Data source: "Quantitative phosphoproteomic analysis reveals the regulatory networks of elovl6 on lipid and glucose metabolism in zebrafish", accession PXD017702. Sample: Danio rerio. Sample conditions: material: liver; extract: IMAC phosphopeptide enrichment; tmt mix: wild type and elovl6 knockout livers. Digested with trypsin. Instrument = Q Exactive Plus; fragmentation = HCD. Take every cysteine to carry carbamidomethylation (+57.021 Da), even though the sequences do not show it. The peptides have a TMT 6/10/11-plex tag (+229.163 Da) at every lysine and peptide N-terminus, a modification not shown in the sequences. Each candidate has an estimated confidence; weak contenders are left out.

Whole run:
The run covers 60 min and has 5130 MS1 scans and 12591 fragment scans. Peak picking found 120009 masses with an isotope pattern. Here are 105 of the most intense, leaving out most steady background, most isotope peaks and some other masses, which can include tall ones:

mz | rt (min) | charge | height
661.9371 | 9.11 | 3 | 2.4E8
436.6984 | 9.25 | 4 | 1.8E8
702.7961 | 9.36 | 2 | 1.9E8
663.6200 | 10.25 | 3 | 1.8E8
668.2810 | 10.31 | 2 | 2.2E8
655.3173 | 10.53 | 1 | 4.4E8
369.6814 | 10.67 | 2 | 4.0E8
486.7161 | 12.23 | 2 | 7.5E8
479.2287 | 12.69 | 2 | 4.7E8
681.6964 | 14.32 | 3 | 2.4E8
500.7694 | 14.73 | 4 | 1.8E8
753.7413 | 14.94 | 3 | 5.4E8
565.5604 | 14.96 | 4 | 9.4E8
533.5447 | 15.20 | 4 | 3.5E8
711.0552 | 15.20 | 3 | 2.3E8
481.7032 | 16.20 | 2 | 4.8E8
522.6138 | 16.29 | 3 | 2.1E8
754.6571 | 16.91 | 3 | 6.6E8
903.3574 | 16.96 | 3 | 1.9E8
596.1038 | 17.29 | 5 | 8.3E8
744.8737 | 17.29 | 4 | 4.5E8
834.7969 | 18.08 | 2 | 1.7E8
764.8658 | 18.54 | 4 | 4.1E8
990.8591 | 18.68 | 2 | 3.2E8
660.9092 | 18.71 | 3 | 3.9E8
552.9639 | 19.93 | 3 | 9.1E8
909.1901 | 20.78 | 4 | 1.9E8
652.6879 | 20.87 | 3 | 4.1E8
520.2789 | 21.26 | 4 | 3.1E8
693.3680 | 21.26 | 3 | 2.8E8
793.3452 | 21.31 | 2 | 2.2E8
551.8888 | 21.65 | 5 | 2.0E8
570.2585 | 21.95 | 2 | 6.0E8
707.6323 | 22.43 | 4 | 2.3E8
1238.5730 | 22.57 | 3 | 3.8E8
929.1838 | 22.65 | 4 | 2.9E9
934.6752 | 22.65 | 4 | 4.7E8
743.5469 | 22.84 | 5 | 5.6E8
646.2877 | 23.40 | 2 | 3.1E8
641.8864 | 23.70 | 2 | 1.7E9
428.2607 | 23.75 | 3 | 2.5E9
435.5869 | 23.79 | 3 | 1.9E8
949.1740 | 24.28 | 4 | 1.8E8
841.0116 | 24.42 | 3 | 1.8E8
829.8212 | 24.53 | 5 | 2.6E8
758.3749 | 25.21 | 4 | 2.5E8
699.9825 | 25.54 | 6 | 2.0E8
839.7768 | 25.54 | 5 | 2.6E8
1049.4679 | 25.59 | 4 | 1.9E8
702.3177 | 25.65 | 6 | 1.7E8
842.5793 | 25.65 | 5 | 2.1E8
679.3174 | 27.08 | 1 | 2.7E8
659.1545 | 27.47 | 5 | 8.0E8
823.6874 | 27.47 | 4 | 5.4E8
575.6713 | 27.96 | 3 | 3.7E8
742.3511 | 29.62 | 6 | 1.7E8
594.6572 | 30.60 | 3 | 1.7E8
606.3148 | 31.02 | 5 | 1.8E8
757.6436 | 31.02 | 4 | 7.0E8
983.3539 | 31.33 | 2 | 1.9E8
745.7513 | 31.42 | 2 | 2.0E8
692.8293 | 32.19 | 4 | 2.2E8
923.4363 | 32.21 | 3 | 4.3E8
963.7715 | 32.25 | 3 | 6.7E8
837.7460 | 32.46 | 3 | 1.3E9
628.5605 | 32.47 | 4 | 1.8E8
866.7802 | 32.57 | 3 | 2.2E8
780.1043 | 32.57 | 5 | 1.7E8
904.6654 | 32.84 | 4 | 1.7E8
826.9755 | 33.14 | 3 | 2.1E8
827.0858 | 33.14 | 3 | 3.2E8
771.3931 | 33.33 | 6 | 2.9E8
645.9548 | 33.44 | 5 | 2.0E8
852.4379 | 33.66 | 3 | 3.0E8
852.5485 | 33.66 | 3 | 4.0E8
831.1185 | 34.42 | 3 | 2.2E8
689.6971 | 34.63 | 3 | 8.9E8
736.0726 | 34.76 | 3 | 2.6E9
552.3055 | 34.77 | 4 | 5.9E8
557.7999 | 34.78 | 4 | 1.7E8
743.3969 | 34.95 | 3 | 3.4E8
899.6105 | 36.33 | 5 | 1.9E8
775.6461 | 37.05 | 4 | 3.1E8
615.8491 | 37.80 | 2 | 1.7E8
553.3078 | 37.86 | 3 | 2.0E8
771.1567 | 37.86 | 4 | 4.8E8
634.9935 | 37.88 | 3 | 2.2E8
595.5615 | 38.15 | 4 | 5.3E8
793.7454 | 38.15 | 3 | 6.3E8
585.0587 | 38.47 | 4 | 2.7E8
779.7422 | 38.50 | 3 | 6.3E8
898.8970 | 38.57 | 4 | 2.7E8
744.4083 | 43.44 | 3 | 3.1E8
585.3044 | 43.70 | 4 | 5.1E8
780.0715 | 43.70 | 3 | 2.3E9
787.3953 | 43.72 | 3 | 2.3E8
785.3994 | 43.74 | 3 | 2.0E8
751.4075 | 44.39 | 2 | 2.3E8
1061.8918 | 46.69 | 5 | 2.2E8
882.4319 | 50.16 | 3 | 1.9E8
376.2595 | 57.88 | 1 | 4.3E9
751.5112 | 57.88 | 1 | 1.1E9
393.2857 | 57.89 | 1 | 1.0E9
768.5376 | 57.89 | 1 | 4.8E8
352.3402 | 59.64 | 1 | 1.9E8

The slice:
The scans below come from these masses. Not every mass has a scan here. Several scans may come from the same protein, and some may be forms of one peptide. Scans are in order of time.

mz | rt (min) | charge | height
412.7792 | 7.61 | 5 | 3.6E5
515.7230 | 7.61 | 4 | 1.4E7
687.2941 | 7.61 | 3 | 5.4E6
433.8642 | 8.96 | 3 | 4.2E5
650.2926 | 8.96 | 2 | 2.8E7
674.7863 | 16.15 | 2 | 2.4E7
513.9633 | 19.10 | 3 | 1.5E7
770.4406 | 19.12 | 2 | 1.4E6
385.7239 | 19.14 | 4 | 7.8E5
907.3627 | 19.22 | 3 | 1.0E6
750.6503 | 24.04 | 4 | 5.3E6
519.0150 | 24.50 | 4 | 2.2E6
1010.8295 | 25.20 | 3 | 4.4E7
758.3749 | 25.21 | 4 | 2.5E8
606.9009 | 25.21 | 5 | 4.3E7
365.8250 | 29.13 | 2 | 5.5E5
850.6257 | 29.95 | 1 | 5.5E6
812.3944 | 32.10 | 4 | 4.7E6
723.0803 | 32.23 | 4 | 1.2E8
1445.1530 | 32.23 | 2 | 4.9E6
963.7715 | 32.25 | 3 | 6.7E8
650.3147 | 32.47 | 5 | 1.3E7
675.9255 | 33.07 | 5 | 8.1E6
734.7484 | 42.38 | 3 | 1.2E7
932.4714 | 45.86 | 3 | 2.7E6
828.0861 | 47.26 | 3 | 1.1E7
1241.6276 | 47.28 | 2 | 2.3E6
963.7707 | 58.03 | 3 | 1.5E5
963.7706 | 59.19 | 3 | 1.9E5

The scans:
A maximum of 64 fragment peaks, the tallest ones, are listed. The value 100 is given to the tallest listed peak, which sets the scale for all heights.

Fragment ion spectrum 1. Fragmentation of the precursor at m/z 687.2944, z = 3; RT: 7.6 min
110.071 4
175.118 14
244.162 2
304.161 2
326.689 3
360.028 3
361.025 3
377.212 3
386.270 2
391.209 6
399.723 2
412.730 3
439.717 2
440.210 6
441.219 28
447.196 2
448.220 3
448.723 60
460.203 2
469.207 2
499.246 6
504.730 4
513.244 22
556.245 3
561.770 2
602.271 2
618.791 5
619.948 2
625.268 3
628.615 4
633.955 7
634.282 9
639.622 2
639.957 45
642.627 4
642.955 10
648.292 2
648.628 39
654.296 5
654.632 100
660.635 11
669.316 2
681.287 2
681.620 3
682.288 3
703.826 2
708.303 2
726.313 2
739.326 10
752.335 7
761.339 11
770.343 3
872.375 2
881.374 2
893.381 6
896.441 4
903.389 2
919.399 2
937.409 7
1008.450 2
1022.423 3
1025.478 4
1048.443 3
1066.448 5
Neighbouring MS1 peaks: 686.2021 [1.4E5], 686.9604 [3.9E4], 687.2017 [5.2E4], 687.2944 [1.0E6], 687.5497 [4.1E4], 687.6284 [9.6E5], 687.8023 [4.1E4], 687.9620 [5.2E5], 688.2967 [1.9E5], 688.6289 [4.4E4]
Plausible peptides:
#1 REHEDEPNTS(ph)DHER	firm
Source protein: Si:ch73-37h15.2 (ttf1.6, F1Q786)
Peaks accounted for: 175.118 y(1); 304.161 y(2); 441.219 y(3); 556.245 y(4); 386.270 b(1); 326.689 b(3)^2; 391.209 b(4)^2; 896.441 b(5); 448.723 b(5)^2; 1025.478 b(6); 513.244 b(6)^2; 561.770 b(7)^2; 618.791 b(8)^2; 669.316 b(9)^2; 625.268 y(5)-98; 726.313 y(6)-98; 937.409 y(8)-98; 469.207 y(8)-98^2; 1066.448 y(9)-98; 439.717 b(5)-18^2; 440.210 b(5)-17^2; 1008.450 b(6)-17; 504.730 b(6)-17^2; 703.826 b(10)-98^2; 761.339 b(11)-98^2; 654.632 parent-98^3; 681.287 parent-18^3; 681.620 parent-17^3; 110.071 H immonium

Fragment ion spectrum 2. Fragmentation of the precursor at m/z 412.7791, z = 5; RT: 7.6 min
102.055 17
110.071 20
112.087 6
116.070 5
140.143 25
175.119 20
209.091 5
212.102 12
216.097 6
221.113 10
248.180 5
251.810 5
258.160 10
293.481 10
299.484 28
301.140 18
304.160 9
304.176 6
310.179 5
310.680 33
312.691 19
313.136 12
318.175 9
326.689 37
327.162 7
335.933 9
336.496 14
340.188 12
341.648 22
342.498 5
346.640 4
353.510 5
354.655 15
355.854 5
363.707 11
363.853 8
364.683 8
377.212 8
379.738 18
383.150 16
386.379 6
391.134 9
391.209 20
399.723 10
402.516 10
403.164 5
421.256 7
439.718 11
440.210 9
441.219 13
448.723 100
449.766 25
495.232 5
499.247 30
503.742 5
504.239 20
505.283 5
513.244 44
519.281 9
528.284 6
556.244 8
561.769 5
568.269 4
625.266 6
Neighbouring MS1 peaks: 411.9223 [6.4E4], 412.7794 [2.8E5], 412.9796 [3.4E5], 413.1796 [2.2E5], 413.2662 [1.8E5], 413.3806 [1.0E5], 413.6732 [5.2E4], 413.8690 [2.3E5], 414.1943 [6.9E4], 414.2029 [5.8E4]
Same neutral mass as scan 1, at another charge and at about the same time. Shared peaks include that scan's b(4)^2, b(5)^2, b(6)^2, b(7)^2, y(1), y(2), y(3) and y(4).
Plausible peptides:
#1 REHEDEPNTS(ph)DHER	good
Source protein: Si:ch73-37h15.2 (ttf1.6, F1Q786)
Peaks accounted for: 175.119 y(1); 304.160 y(2); 441.219 y(3); 221.113 y(3)^2; 556.244 y(4); 258.160 b(2)^2; 326.689 b(3)^2; 391.209 b(4)^2; 448.723 b(5)^2; 299.484 b(5)^3; 513.244 b(6)^2; 342.498 b(6)^3; 561.769 b(7)^2; 625.266 y(5)-98; 313.136 y(5)-98^2; 318.175 b(3)-17^2; 439.718 b(5)-18^2; 440.210 b(5)-17^2; 504.239 b(6)-18^2; 212.102 int(PN); 216.097 int(NT); 102.055 E immonium; 110.071 H immonium; 112.087 R-17 immonium

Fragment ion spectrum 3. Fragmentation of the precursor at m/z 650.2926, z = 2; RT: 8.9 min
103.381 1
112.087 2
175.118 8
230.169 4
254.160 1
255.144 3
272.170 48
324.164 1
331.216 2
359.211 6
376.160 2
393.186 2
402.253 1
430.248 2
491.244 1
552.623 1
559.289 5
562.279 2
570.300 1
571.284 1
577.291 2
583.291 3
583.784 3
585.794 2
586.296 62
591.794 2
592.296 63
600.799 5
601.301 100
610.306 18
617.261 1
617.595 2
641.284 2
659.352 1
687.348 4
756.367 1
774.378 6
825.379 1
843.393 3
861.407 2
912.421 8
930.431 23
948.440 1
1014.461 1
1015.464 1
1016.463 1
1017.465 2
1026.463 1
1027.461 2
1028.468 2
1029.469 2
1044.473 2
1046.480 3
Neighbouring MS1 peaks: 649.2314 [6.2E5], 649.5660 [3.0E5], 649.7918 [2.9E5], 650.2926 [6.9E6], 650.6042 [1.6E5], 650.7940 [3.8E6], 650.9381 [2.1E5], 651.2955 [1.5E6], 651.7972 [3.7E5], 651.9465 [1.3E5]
Plausible peptides:
#1 EAEQSSS(ph)PR	firm
Source protein: Nuclear factor 1 C-type isoform X1 (nfic, A0AC58G9I3)
Peaks accounted for: 175.118 y(1); 272.170 y(2); 359.211 b(1); 430.248 b(2); 559.289 b(3); 687.348 b(4); 774.378 b(5); 861.407 b(6); 254.160 y(2)-18; 255.144 y(2)-17; 756.367 b(5)-18; 843.393 b(6)-18; 930.431 b(7)-98; 331.216 a(1); 402.253 a(2); 659.352 a(4); 601.301 parent-98^2; 641.284 parent-18^2; 112.087 R-17 immonium; 230.169 whole tag

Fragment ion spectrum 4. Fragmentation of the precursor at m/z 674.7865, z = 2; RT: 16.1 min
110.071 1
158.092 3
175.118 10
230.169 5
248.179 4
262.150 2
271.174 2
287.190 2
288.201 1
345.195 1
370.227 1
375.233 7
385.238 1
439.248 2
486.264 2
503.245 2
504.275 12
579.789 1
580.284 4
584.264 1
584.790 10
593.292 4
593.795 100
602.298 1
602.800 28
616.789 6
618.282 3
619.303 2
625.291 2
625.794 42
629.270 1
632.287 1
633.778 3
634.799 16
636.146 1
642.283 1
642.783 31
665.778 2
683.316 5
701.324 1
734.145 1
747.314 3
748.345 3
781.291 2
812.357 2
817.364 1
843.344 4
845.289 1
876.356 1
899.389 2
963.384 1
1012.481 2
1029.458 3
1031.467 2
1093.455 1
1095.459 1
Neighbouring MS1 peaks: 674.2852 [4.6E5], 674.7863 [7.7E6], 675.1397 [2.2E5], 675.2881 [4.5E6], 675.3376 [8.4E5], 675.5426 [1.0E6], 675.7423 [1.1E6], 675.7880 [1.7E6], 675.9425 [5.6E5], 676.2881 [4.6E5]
Plausible peptides:
#1 GM(ox)S(ph)EDESLR	firm
Source protein: Uncharacterized protein si:ch1073-456m8.1 (si:ch1073-456m8.1, A0A8M3AX92)
Peaks accounted for: 175.118 y(1); 288.201 y(2); 375.233 y(3); 504.275 y(4); 619.303 y(5); 748.345 y(6); 287.190 b(1); 845.289 b(5); 158.092 y(1)-17; 271.174 y(2)-17; 486.264 y(4)-18; 817.364 y(7)-98; 370.227 b(2)-64; 503.245 b(3)-98; 632.287 b(4)-98; 747.314 b(5)-98; 781.291 b(5)-64; 876.356 b(6)-98; 963.384 b(7)-98; 625.794 parent-98^2; 642.783 parent-64^2; 665.778 parent-18^2; 230.169 whole tag

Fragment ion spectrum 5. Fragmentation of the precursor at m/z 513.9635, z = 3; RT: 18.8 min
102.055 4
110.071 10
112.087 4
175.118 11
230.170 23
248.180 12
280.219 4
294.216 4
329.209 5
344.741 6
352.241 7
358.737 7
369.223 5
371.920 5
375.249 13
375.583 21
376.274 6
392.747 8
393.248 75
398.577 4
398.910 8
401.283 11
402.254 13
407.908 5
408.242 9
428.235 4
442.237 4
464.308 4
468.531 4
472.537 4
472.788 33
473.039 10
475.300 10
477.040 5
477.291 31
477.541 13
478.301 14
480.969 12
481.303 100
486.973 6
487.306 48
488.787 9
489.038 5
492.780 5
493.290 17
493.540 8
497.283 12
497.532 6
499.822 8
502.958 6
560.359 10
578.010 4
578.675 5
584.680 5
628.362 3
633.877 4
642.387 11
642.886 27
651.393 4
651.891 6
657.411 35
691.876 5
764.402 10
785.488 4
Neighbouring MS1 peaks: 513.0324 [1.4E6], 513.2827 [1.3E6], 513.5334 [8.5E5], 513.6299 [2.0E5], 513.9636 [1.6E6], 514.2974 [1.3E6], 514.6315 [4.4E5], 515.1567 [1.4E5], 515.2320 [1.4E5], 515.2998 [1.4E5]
Plausible peptides:
#1 KES(ph)PPSK	firm
Source protein: Nuclear casein kinase and cyclin-dependent kinase substrate 1 (nucks1a, Q66I37)
Peaks accounted for: 376.274 y(1); 560.359 y(3); 657.411 y(4); 329.209 y(4)^2; 294.216 b(1)^2; 358.737 b(2)^2; 442.237 b(3)^2; 785.488 b(3)-98; 393.248 b(3)-98^2; 481.303 parent-98^3; 102.055 E immonium; 230.170 whole tag

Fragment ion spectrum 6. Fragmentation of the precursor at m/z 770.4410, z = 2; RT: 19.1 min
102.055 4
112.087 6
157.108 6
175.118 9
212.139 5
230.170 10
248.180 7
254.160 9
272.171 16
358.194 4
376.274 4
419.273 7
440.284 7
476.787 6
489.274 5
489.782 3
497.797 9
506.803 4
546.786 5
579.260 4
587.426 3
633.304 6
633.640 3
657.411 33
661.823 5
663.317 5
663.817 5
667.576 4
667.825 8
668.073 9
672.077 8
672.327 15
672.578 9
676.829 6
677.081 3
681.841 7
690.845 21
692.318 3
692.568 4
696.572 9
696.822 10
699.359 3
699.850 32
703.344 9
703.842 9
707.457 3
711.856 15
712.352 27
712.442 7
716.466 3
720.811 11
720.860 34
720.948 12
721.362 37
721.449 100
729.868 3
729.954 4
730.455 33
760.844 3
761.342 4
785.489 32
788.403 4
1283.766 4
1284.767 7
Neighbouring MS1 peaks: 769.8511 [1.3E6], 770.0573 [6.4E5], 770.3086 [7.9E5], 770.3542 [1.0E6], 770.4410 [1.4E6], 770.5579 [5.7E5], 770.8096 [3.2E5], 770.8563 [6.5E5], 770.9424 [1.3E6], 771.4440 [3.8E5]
Plausible peptides:
#1 KES(ph)PPSK	good
Source protein: Nuclear casein kinase and cyclin-dependent kinase substrate 1 (nucks1a, Q66I37)
Peaks accounted for: 376.274 y(1); 657.411 y(4); 587.426 b(1); 716.466 b(2); 785.489 b(3)-98; 721.449 parent-98^2; 102.055 E immonium; 230.170 whole tag

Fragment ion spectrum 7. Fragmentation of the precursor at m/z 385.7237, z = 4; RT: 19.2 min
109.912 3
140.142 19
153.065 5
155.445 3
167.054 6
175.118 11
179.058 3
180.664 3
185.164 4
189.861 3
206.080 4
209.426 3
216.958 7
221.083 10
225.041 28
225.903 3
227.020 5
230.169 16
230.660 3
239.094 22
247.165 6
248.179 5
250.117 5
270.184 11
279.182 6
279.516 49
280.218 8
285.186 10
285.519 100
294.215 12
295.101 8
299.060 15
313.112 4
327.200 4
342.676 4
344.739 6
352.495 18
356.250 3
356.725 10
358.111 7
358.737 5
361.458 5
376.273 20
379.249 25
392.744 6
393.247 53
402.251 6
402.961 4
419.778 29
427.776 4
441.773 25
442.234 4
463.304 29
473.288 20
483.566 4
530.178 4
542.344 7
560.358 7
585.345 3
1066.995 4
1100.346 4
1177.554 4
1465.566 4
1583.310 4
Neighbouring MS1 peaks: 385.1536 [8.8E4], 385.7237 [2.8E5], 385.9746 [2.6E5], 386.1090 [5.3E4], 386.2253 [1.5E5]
The same neutral mass as scan 5, at another charge and at about the same time. The peaks in common include scan 5's b(1)^2, b(2)^2, b(3)^2, y(1) and y(3).
Plausible peptides:
#1 KES(ph)PPSK	firm
Source protein: Nuclear casein kinase and cyclin-dependent kinase substrate 1 (nucks1a, Q66I37)
Peaks accounted for: 376.273 y(1); 463.304 y(2); 560.358 y(3); 294.215 b(1)^2; 358.737 b(2)^2; 442.234 b(3)^2; 542.344 y(3)-18; 393.247 b(3)-98^2; 441.773 b(4)-98^2; 230.169 whole tag

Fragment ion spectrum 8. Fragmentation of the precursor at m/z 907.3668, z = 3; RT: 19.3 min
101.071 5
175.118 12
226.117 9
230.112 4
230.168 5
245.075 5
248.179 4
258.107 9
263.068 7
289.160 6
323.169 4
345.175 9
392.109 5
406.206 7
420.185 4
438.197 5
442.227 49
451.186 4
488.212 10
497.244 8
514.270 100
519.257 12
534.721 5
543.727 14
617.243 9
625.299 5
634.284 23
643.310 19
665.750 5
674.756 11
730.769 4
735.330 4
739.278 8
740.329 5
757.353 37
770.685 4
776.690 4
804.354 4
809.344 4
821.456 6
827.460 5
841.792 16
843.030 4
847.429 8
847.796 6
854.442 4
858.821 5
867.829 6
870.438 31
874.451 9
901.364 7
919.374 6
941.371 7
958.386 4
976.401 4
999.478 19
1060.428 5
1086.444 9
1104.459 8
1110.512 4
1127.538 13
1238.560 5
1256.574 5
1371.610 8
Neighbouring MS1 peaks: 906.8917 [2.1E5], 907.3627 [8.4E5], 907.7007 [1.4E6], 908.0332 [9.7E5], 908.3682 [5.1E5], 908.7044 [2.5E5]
Plausible peptides:
#1 SSDDTS(ph)DGQM(ox)DEQELNEPQNR	firm
Source protein: Sarcolemma associated protein a isoform X1 (slmapa, A0ACD6B800)
Peaks accounted for: 175.118 y(1); 289.160 y(2); 514.270 y(4); 643.310 y(5); 757.353 y(6); 870.438 y(7); 999.478 y(8); 1127.538 y(9); 1256.574 y(10); 1371.610 y(11); 519.257 b(3); 634.284 b(4); 735.330 b(5); 497.244 y(4)-17; 625.299 y(5)-18; 740.329 y(6)-17; 1110.512 y(9)-17; 1238.560 y(10)-18; 804.354 b(6)-98; 919.374 b(7)-98; 976.401 b(8)-98; 1104.459 b(9)-98; 901.364 parent-18^3; 226.117 int(PQ); 230.112 int(EQ-28); 245.075 int(DE); 258.107 int(EQ); 263.068 int(M(ox)D); 392.109 int(M(ox)DE); 101.071 Q immonium; 230.168 whole tag

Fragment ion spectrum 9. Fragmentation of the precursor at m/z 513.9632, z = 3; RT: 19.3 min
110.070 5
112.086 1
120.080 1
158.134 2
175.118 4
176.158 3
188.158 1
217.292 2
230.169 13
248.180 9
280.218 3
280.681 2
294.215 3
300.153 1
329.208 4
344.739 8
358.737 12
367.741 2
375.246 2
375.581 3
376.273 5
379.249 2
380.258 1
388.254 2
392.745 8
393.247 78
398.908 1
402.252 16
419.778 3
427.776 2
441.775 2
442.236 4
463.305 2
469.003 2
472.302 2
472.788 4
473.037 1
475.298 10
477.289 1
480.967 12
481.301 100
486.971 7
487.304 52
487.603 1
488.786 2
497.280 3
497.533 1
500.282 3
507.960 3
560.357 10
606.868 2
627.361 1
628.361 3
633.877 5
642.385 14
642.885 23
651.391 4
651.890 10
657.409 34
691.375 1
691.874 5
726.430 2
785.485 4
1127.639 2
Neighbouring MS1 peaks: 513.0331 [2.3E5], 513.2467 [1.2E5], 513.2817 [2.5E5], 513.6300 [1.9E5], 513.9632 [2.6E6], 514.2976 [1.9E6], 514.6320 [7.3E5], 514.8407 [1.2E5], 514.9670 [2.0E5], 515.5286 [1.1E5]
The same precursor as scan 5. Shared peaks include scan 5's b(1)^2, b(2)^2, b(3)^2, y(1), y(3), y(4) and y(4)^2.
Plausible peptides:
#1 KES(ph)PPSK	firm
Source protein: Nuclear casein kinase and cyclin-dependent kinase substrate 1 (nucks1a, Q66I37)
Peaks accounted for: 376.273 y(1); 463.305 y(2); 560.357 y(3); 280.681 y(3)^2; 657.409 y(4); 329.208 y(4)^2; 294.215 b(1)^2; 358.737 b(2)^2; 442.236 b(3)^2; 726.430 y(5)-98; 785.485 b(3)-98; 393.247 b(3)-98^2; 441.775 b(4)-98^2; 481.301 parent-98^3; 507.960 parent-18^3; 230.169 whole tag

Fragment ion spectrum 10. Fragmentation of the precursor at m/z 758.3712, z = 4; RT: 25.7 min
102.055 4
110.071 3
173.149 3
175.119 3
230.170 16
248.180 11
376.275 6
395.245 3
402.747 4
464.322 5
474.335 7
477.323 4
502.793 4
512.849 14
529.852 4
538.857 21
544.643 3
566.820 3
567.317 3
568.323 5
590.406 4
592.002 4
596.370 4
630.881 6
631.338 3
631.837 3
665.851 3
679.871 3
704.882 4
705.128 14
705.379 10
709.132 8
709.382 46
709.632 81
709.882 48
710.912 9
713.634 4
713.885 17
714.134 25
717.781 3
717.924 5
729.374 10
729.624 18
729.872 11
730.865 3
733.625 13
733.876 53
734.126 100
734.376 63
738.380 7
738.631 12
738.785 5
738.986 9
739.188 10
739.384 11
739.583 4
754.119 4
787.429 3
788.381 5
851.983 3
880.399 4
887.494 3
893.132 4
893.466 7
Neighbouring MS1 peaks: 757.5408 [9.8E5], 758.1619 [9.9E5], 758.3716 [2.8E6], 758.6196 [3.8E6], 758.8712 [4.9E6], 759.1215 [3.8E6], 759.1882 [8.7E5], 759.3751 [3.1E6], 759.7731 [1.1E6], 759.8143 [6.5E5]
Plausible peptides:
#1 SKNSQEES(ph)EDS(ph)DEKLTK	good
Source protein: Nuclear casein kinase and cyclin-dependent kinase substrate 1 (nucks1a, Q66I37)
Peaks accounted for: 376.275 y(1); 477.323 y(2); 590.406 y(3); 474.335 y(4)^2; 538.857 y(5)^2; 596.370 y(6)^2; 679.871 y(7)^2; 566.820 b(6)^2; 631.338 b(7)^2; 529.852 y(5)-18^2; 630.881 y(7)-98^2; 665.851 b(8)-98^2; 733.876 parent-98^4; 754.119 parent-17^4; 102.055 E immonium; 230.170 whole tag; 567.317 b(6)^2 isotope; 631.837 b(7)^2 isotope; 734.126 parent-98^4 isotope; 734.376 parent-98^4 2nd isotope

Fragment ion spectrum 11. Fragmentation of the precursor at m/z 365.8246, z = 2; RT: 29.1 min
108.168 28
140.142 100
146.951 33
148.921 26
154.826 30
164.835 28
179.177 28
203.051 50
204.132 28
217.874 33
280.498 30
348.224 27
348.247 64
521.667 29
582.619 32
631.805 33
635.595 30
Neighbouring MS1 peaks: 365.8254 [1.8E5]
Plausible peptides: unknown

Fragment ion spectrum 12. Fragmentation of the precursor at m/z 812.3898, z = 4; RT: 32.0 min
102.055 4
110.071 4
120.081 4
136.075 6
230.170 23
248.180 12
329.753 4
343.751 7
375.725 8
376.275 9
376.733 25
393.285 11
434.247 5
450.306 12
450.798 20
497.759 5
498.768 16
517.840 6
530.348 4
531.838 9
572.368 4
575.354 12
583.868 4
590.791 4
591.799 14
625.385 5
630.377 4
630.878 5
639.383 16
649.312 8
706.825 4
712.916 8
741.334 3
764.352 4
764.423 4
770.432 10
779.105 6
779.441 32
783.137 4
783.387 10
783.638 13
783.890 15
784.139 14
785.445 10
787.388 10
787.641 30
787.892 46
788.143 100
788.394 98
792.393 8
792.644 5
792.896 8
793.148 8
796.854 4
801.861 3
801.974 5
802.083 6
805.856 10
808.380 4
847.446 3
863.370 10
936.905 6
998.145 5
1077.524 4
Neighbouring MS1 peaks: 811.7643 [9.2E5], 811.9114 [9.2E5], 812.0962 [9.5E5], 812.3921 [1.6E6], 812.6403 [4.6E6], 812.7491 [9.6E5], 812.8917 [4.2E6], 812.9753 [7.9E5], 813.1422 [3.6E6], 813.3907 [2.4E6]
Plausible peptides:
#1 KVVNYSQFNES(ph)DDADEDYGRK	good
Source protein: Nuclear casein kinase and cyclin-dependent kinase substrate 1 (nucks1a, Q66I37)
Peaks accounted for: 376.275 y(1); 376.733 y(4)^2; 434.247 y(5)^2; 498.768 y(6)^2; 591.799 y(8)^2; 649.312 y(9)^2; 706.825 y(10)^2; 343.751 b(2)^2; 393.285 b(3)^2; 450.306 b(4)^2; 531.838 b(5)^2; 575.354 b(6)^2; 639.383 b(7)^2; 712.916 b(8)^2; 572.368 y(3)-17; 741.334 y(11)-98^2; 805.856 y(12)-98^2; 630.377 b(7)-18^2; 787.892 parent-98^4; 102.055 E immonium; 120.081 F immonium; 136.075 Y immonium; 230.170 whole tag; 630.878 b(7)-18^2 isotope; 788.143 parent-98^4 isotope; 788.394 parent-98^4 2nd isotope

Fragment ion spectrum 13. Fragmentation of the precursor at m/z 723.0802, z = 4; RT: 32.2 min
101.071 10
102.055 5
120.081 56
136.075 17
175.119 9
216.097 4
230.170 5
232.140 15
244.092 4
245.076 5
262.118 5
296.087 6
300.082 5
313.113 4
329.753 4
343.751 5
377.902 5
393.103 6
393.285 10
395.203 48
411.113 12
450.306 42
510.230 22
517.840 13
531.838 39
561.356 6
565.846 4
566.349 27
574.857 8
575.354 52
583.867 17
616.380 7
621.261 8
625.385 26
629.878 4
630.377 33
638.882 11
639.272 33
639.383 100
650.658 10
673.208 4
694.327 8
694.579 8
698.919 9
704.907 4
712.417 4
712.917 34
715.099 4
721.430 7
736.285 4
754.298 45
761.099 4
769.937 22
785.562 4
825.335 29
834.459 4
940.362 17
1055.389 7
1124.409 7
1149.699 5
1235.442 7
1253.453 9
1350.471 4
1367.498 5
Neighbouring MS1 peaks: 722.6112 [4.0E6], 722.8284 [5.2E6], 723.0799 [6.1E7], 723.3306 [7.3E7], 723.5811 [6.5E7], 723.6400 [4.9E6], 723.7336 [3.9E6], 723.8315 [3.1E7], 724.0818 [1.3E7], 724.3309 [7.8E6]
Against scan 12, this peptide measures about 357.24 Da lighter. The peaks in common include scan 12's b(2)^2, b(3)^2, b(4)^2, b(5)^2, b(6)^2, b(7)^2 and b(8)^2.
Plausible peptides:
#1 KVVNYSQFNES(ph)DDADEDYGR	firm
Source protein: Nuclear casein kinase and cyclin-dependent kinase substrate 1 (nucks1a, Q66I37)
Peaks accounted for: 175.119 y(1); 232.140 y(2); 395.203 y(3); 510.230 y(4); 639.272 y(5); 754.298 y(6); 825.335 y(7); 940.362 y(8); 1055.389 y(9); 343.751 b(2)^2; 785.562 b(3); 393.285 b(3)^2; 450.306 b(4)^2; 531.838 b(5)^2; 1149.699 b(6); 575.354 b(6)^2; 639.383 b(7)^2; 712.917 b(8)^2; 769.937 b(9)^2; 834.459 b(10)^2; 621.261 y(5)-18; 736.285 y(6)-18; 1124.409 y(10)-98; 1253.453 y(11)-98; 1367.498 y(12)-98; 566.349 b(6)-18^2; 630.377 b(7)-18^2; 216.097 int(SQ); 244.092 int(NE); 245.076 int(DE); 262.118 int(FN); 101.071 Q immonium; 102.055 E immonium; 120.081 F immonium; 136.075 Y immonium; 230.170 whole tag

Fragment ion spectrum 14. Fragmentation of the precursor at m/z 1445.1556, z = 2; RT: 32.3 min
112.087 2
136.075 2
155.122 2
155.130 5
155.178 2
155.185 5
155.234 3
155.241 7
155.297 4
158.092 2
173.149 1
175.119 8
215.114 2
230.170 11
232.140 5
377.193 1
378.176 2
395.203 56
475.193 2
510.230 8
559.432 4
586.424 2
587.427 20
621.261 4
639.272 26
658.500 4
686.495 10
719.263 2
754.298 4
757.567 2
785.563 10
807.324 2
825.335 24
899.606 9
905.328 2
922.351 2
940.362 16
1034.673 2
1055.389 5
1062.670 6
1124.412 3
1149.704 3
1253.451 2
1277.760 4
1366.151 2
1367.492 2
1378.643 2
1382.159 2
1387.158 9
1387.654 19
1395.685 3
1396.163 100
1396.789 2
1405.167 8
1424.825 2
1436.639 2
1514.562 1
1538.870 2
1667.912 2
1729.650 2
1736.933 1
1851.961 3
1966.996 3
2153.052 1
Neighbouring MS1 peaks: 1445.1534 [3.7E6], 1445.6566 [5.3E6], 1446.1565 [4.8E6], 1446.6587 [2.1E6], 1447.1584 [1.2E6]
Same neutral mass as scan 13, at another charge and at about the same time. Shared peaks include scan 13's y(2), y(3), y(4), y(5), y(6), y(7), y(8) and y(9).
Plausible peptides:
#1 KVVNYSQFNES(ph)DDADEDYGR	firm
Source protein: Nuclear casein kinase and cyclin-dependent kinase substrate 1 (nucks1a, Q66I37)
Peaks accounted for: 175.119 y(1); 232.140 y(2); 395.203 y(3); 510.230 y(4); 639.272 y(5); 754.298 y(6); 825.335 y(7); 940.362 y(8); 1055.389 y(9); 587.427 b(1); 686.495 b(2); 785.563 b(3); 899.606 b(4); 1062.670 b(5); 1149.704 b(6); 1277.760 b(7); 1424.825 b(8); 1538.870 b(9); 1667.912 b(10); 158.092 y(1)-17; 215.114 y(2)-17; 377.193 y(3)-18; 378.176 y(3)-17; 621.261 y(5)-18; 807.324 y(7)-18; 922.351 y(8)-18; 1124.412 y(10)-98; 1253.451 y(11)-98; 1367.492 y(12)-98; 1514.562 y(13)-98; 1729.650 y(15)-98; 1736.933 b(11)-98; 1851.961 b(12)-98; 1966.996 b(13)-98; 2153.052 b(15)-98; 559.432 a(1); 658.500 a(2); 757.567 a(3); 1034.673 a(5); 1396.163 parent-98^2; 1436.639 parent-17^2; 112.087 R-17 immonium; 136.075 Y immonium; 230.170 whole tag

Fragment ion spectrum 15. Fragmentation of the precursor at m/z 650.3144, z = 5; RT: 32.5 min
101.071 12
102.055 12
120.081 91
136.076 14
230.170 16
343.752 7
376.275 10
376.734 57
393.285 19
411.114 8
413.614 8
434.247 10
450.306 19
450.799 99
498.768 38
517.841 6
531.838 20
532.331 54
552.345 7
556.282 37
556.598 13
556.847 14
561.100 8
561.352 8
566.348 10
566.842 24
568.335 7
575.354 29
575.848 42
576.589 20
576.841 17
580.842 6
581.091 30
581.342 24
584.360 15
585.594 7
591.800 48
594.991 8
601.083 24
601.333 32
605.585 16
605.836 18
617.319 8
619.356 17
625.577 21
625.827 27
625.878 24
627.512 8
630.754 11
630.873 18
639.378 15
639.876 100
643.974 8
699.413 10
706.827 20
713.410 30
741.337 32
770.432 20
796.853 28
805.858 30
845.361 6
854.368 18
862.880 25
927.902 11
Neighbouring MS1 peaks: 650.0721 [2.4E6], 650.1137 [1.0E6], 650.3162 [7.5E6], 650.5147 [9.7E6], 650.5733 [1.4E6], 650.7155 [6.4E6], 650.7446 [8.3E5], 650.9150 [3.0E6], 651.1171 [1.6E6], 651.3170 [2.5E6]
Relative to scan 12, the neutral mass is about 1.01 Da heavier. The peaks in common include scan 12's b(2)^2, b(3)^2, y(1), y(4)^2, y(5)^2, y(6)^2, y(8)^2 and y(10)^2. Moved by the same mass, divided by the ion's charge: that scan's b(4)^2 to 450.799, b(5)^2 to 532.331, b(6)^2 to 575.848, b(7)^2 to 639.876, b(8)^2 to 713.410.
Plausible peptides:
#1 KVVN(deam)YSQFNES(ph)DDADEDYGRK	fair
#2 KVVNYSQ(deam)FNES(ph)DDADEDYGRK	speculative
Source protein: Nuclear casein kinase and cyclin-dependent kinase substrate 1 (nucks1a, Q66I37)
Fragments explained for the first candidate: 376.275 y(1); 376.734 y(4)^2; 434.247 y(5)^2; 498.768 y(6)^2; 556.282 y(7)^2; 591.800 y(8)^2; 706.827 y(10)^2; 343.752 b(2)^2; 393.285 b(3)^2; 450.799 b(4)^2; 532.331 b(5)^2; 575.848 b(6)^2; 639.876 b(7)^2; 713.410 b(8)^2; 770.432 b(9)^2; 741.337 y(11)-98^2; 805.858 y(12)-98^2; 862.880 y(13)-98^2; 566.842 b(6)-18^2; 630.873 b(7)-18^2; 101.071 Q immonium; 102.055 E immonium; 120.081 F immonium; 136.076 Y immonium; 230.170 whole tag

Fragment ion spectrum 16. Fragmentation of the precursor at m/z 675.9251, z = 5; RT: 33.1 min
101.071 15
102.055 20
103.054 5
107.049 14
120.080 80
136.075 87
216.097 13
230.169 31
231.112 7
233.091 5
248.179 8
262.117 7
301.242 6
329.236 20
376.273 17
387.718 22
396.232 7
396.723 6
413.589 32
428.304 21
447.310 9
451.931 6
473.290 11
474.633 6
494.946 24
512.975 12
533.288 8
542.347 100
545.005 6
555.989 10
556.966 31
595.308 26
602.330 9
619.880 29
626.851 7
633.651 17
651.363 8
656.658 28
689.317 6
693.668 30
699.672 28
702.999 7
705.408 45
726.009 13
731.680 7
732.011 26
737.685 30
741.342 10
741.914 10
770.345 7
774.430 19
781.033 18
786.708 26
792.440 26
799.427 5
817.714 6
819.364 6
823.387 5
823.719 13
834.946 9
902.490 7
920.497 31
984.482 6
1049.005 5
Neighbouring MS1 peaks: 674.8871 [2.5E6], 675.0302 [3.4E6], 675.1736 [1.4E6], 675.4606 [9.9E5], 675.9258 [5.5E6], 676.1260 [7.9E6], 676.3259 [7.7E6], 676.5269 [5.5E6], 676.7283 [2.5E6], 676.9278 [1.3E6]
Plausible peptides:
#1 VVNYSQFNES(ph)DDADEDYGRKEK	firm
Source protein: Nuclear casein kinase and cyclin-dependent kinase substrate 1 (nucks1a, Q66I37)
Peaks accounted for: 376.273 y(1); 619.880 y(6)^2; 413.589 y(6)^3; 451.931 y(7)^3; 741.914 y(8)^2; 494.946 y(8)^3; 799.427 y(9)^2; 533.288 y(9)^3; 834.946 y(10)^2; 556.966 y(10)^3; 595.308 y(11)^3; 633.651 y(12)^3; 689.317 y(13)^3; 770.345 y(15)^3; 819.364 y(16)^3; 329.236 b(1); 428.304 b(2); 542.347 b(3); 705.408 b(4); 792.440 b(5); 920.497 b(6); 984.482 y(13)-98^2; 1049.005 y(14)-98^2; 774.430 b(5)-18; 902.490 b(6)-18; 301.242 a(1); 216.097 int(SQ); 262.117 int(FN); 101.071 Q immonium; 102.055 E immonium; 120.080 F immonium; 136.075 Y immonium; 230.169 whole tag

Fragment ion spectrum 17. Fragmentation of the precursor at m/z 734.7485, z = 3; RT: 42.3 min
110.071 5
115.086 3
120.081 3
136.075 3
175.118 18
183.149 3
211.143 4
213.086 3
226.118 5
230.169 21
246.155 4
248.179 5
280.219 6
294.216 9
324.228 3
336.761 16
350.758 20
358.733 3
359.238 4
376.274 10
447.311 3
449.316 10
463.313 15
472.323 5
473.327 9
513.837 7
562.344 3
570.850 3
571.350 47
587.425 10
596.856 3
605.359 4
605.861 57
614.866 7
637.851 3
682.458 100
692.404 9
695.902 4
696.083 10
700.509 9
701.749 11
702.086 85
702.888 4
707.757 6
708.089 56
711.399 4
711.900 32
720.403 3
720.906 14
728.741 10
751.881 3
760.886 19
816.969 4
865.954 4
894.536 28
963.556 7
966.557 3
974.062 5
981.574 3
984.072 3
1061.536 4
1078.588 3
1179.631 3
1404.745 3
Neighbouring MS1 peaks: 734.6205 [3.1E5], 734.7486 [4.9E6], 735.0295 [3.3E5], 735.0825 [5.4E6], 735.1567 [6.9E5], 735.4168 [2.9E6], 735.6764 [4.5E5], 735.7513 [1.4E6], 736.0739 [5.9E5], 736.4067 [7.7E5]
Plausible peptides:
#1 KLPQTDS(ph)PDPLLLAR	firm
Source protein: STRA6-like isoform X1 (stra6l, A0AB32TSL8)
Peaks accounted for: 175.118 y(1); 246.155 y(2); 359.238 y(3); 472.323 y(4); 682.458 y(6); 894.536 y(8); 1061.536 y(9); 587.425 b(1); 294.216 b(1)^2; 700.509 b(2); 350.758 b(2)^2; 463.313 b(4)^2; 513.837 b(5)^2; 571.350 b(6)^2; 760.886 b(9)^2; 865.954 b(11)^2; 963.556 y(9)-98; 1078.588 y(10)-98; 1179.631 y(11)-98; 1404.745 y(13)-98; 562.344 b(6)-18^2; 605.861 b(7)-98^2; 711.900 b(9)-98^2; 816.969 b(11)-98^2; 702.086 parent-98^3; 728.741 parent-18^3; 183.149 int(LP-28); 211.143 int(LP); 213.086 int(PD); 226.118 int(PQ); 324.228 int(PLL); 230.169 whole tag

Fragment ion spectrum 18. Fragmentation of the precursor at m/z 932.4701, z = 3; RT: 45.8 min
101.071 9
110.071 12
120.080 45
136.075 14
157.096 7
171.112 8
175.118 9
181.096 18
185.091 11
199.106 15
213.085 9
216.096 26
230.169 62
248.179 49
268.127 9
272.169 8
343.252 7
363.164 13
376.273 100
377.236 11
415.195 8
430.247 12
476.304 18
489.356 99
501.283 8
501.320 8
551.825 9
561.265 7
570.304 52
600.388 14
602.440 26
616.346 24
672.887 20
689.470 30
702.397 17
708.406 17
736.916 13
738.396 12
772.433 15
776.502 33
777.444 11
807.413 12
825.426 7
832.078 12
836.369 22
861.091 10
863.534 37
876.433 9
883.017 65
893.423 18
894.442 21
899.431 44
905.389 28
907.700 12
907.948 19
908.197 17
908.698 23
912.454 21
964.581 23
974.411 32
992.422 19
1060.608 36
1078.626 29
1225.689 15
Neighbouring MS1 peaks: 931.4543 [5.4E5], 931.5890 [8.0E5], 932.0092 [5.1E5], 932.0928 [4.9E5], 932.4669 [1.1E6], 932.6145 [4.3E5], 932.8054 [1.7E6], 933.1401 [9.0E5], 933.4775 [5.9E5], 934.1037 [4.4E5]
Plausible peptides:
#1 AEAS(ph)PASSPTFSQFNTSSSILK	firm
Source protein: Uncharacterized protein C1orf198 homolog (wu:fa18f11, Q4KMC9)
Peaks accounted for: 376.273 y(1); 489.356 y(2); 602.440 y(3); 689.470 y(4); 776.502 y(5); 863.534 y(6); 964.581 y(7); 1078.626 y(8); 1225.689 y(9); 430.247 b(2); 501.283 b(3); 836.369 b(6); 1060.608 y(8)-18; 570.304 b(4)-98; 738.396 b(6)-98; 825.426 b(7)-98; 905.389 b(7)-18; 912.454 b(8)-98; 992.422 b(8)-18; 157.096 int(SP-28); 171.112 int(PT-28); 181.096 int(PT-18); 185.091 int(SP); 199.106 int(PT); 216.096 int(SQ); 363.164 int(FSQ); 561.265 int(PTFSQ); 101.071 Q immonium; 120.080 F immonium; 230.169 whole tag

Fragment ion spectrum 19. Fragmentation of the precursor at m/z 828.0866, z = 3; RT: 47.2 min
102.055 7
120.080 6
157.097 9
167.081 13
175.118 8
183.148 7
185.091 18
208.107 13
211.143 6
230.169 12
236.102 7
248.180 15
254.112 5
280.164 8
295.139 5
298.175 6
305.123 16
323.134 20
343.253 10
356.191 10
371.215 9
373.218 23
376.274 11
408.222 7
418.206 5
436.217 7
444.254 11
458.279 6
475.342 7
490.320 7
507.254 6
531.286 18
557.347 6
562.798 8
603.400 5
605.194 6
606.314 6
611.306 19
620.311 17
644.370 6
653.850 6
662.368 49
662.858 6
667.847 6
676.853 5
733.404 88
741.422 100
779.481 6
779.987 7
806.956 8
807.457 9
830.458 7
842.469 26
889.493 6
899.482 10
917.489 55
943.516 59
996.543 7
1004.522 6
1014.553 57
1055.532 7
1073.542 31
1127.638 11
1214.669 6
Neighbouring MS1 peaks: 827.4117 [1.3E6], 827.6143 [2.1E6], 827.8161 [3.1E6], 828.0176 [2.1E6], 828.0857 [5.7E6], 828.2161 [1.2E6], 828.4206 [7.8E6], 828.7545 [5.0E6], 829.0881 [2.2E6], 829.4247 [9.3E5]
Plausible peptides:
#1 IFGDAPSSS(ph)PSLATTPLSAPTR	good
Source protein: Rho GTPase-activating protein 10 (arhgap10, Q1JPR9)
Peaks accounted for: 175.118 y(1); 373.218 y(3); 444.254 y(4); 531.286 y(5); 644.370 y(6); 741.422 y(7); 371.215 y(7)^2; 842.469 y(8); 943.516 y(9); 1014.553 y(10); 1127.638 y(11); 1214.669 y(12); 343.253 b(1); 490.320 b(2); 662.368 b(4); 733.404 b(5); 830.458 b(6); 917.489 b(7); 1004.522 b(8); 356.191 y(3)-17; 996.543 y(10)-18; 899.482 b(7)-18; 1073.542 b(9)-98; 889.493 a(7); 157.097 int(PS-28); 167.081 int(PS-18); 183.148 int(PL-28); 185.091 int(PS); 211.143 int(PL); 280.164 int(PSL-18); 298.175 int(PSL); 120.080 F immonium; 230.169 whole tag

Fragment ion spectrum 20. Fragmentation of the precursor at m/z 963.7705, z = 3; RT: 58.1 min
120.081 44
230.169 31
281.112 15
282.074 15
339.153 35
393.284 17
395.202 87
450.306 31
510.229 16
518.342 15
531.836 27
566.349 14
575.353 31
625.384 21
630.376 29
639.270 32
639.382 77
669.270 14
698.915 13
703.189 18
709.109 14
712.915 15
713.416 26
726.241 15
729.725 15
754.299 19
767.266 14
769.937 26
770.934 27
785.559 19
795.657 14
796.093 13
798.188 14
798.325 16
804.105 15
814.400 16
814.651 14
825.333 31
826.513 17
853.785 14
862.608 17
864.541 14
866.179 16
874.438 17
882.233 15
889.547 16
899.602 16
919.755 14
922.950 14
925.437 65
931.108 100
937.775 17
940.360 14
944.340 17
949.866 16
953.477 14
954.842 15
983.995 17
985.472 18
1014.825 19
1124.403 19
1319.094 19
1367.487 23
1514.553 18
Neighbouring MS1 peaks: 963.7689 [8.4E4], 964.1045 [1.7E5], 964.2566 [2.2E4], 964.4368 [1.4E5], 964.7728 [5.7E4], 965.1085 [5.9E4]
Same neutral mass as scan 13, at another charge, but 26 min later. Shared peaks include that scan's b(8)^2, b(9)^2, y(3), y(4), y(5), y(6), y(7) and y(8).
Plausible peptides:
#1 KVVNYSQFNES(ph)DDADEDYGR	firm
Source protein: Nuclear casein kinase and cyclin-dependent kinase substrate 1 (nucks1a, Q66I37)
Peaks accounted for: 395.202 y(3); 510.229 y(4); 639.270 y(5); 754.299 y(6); 825.333 y(7); 940.360 y(8); 785.559 b(3); 393.284 b(3)^2; 899.602 b(4); 450.306 b(4)^2; 531.836 b(5)^2; 575.353 b(6)^2; 639.382 b(7)^2; 712.915 b(8)^2; 769.937 b(9)^2; 1124.403 y(10)-98; 1367.487 y(12)-98; 1514.553 y(13)-98; 566.349 b(6)-18^2; 630.376 b(7)-18^2; 983.995 b(13)-98^2; 931.108 parent-98^3; 120.081 F immonium; 230.169 whole tag

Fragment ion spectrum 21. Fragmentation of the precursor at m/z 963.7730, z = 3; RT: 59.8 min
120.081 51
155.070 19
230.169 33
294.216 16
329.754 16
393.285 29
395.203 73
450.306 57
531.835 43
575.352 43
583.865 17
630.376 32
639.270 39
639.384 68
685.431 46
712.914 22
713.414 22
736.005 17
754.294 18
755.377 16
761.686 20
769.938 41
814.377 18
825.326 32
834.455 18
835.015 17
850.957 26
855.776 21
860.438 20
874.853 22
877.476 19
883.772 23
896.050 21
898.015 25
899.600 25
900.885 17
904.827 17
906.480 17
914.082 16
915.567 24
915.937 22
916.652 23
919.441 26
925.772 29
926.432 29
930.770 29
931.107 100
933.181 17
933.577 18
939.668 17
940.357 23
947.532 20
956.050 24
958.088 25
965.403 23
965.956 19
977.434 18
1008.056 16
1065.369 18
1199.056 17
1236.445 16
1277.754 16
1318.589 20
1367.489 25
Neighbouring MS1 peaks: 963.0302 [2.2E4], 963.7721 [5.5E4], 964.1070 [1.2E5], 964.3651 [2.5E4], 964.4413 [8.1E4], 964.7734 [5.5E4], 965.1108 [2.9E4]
Same neutral mass as scan 14, in a different charge state, but 27 min later. The peaks in common include that scan's b(4), b(7), y(3), y(5), y(6), y(7) and y(8).
Plausible peptides:
#1 KVVNYSQFNES(ph)DDADEDYGR	firm
Source protein: Nuclear casein kinase and cyclin-dependent kinase substrate 1 (nucks1a, Q66I37)
Peaks accounted for: 395.203 y(3); 639.270 y(5); 754.294 y(6); 825.326 y(7); 940.357 y(8); 294.216 b(1)^2; 393.285 b(3)^2; 899.600 b(4); 450.306 b(4)^2; 531.835 b(5)^2; 575.352 b(6)^2; 1277.754 b(7); 639.384 b(7)^2; 712.914 b(8)^2; 769.938 b(9)^2; 834.455 b(10)^2; 1367.489 y(12)-98; 630.376 b(7)-18^2; 1199.056 b(17)-98^2; 931.107 parent-98^3; 958.088 parent-17^3; 120.081 F immonium; 230.169 whole tag; 713.414 b(8)^2 isotope

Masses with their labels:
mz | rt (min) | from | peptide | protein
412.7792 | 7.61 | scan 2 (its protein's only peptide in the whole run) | REHEDEPNTS(ph)DHER | ttf1.6 (rests on one peptide)
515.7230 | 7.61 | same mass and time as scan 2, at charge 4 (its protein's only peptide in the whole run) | REHEDEPNTS(ph)DHER | ttf1.6 (rests on one peptide)
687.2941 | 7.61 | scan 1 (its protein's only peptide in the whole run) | REHEDEPNTS(ph)DHER | ttf1.6 (rests on one peptide)
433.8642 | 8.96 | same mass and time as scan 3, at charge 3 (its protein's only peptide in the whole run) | EAEQSSS(ph)PR | nfic (rests on one peptide)
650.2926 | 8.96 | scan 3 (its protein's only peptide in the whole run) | EAEQSSS(ph)PR | nfic (rests on one peptide)
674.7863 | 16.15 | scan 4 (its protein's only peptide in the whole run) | GM(ox)S(ph)EDESLR | Uncharacterized protein si:ch1073-456m8.1 (A0A8M3AX92) (rests on one peptide)
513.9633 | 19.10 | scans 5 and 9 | KES(ph)PPSK | nucks1a
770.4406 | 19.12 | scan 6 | KES(ph)PPSK | nucks1a
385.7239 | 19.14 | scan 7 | KES(ph)PPSK | nucks1a
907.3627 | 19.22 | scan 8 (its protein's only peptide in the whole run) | SSDDTS(ph)DGQM(ox)DEQELNEPQNR | slmapa (rests on one peptide)
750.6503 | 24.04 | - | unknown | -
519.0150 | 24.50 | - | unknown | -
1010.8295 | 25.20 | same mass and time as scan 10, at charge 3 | SKNSQEES(ph)EDS(ph)DEKLTK | nucks1a
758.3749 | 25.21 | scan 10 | SKNSQEES(ph)EDS(ph)DEKLTK | nucks1a
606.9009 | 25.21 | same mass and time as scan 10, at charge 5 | SKNSQEES(ph)EDS(ph)DEKLTK | nucks1a
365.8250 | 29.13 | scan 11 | unknown | -
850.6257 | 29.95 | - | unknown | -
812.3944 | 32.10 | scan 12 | KVVNYSQFNES(ph)DDADEDYGRK | nucks1a
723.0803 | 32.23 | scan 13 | KVVNYSQFNES(ph)DDADEDYGR | nucks1a
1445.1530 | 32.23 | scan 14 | KVVNYSQFNES(ph)DDADEDYGR | nucks1a
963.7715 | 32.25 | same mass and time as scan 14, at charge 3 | KVVNYSQFNES(ph)DDADEDYGR | nucks1a
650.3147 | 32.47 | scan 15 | KVVN(deam)YSQFNES(ph)DDADEDYGRK (uncertain) | nucks1a
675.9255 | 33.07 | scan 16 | VVNYSQFNES(ph)DDADEDYGRKEK | nucks1a
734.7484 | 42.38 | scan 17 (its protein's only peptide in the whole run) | KLPQTDS(ph)PDPLLLAR | stra6l (rests on one peptide)
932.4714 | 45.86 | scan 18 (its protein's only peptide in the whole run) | AEAS(ph)PASSPTFSQFNTSSSILK | wu:fa18f11 (rests on one peptide)
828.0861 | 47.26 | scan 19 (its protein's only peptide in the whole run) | IFGDAPSSS(ph)PSLATTPLSAPTR | arhgap10 (rests on one peptide)
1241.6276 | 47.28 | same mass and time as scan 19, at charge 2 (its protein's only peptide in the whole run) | IFGDAPSSS(ph)PSLATTPLSAPTR | arhgap10 (rests on one peptide)
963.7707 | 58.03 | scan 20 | KVVNYSQFNES(ph)DDADEDYGR | nucks1a
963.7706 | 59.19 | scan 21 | KVVNYSQFNES(ph)DDADEDYGR | nucks1a

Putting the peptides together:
- Scans 5, 6, 7, 9, 10, 12, 13, 14, 15, 16, 20 and 21: 5 peptides of Nuclear casein kinase and cyclin-dependent kinase substrate 1 (nucks1a, Q66I37). These scans cover residues 9-31, 49-65 and 271-277 of its 305 residues.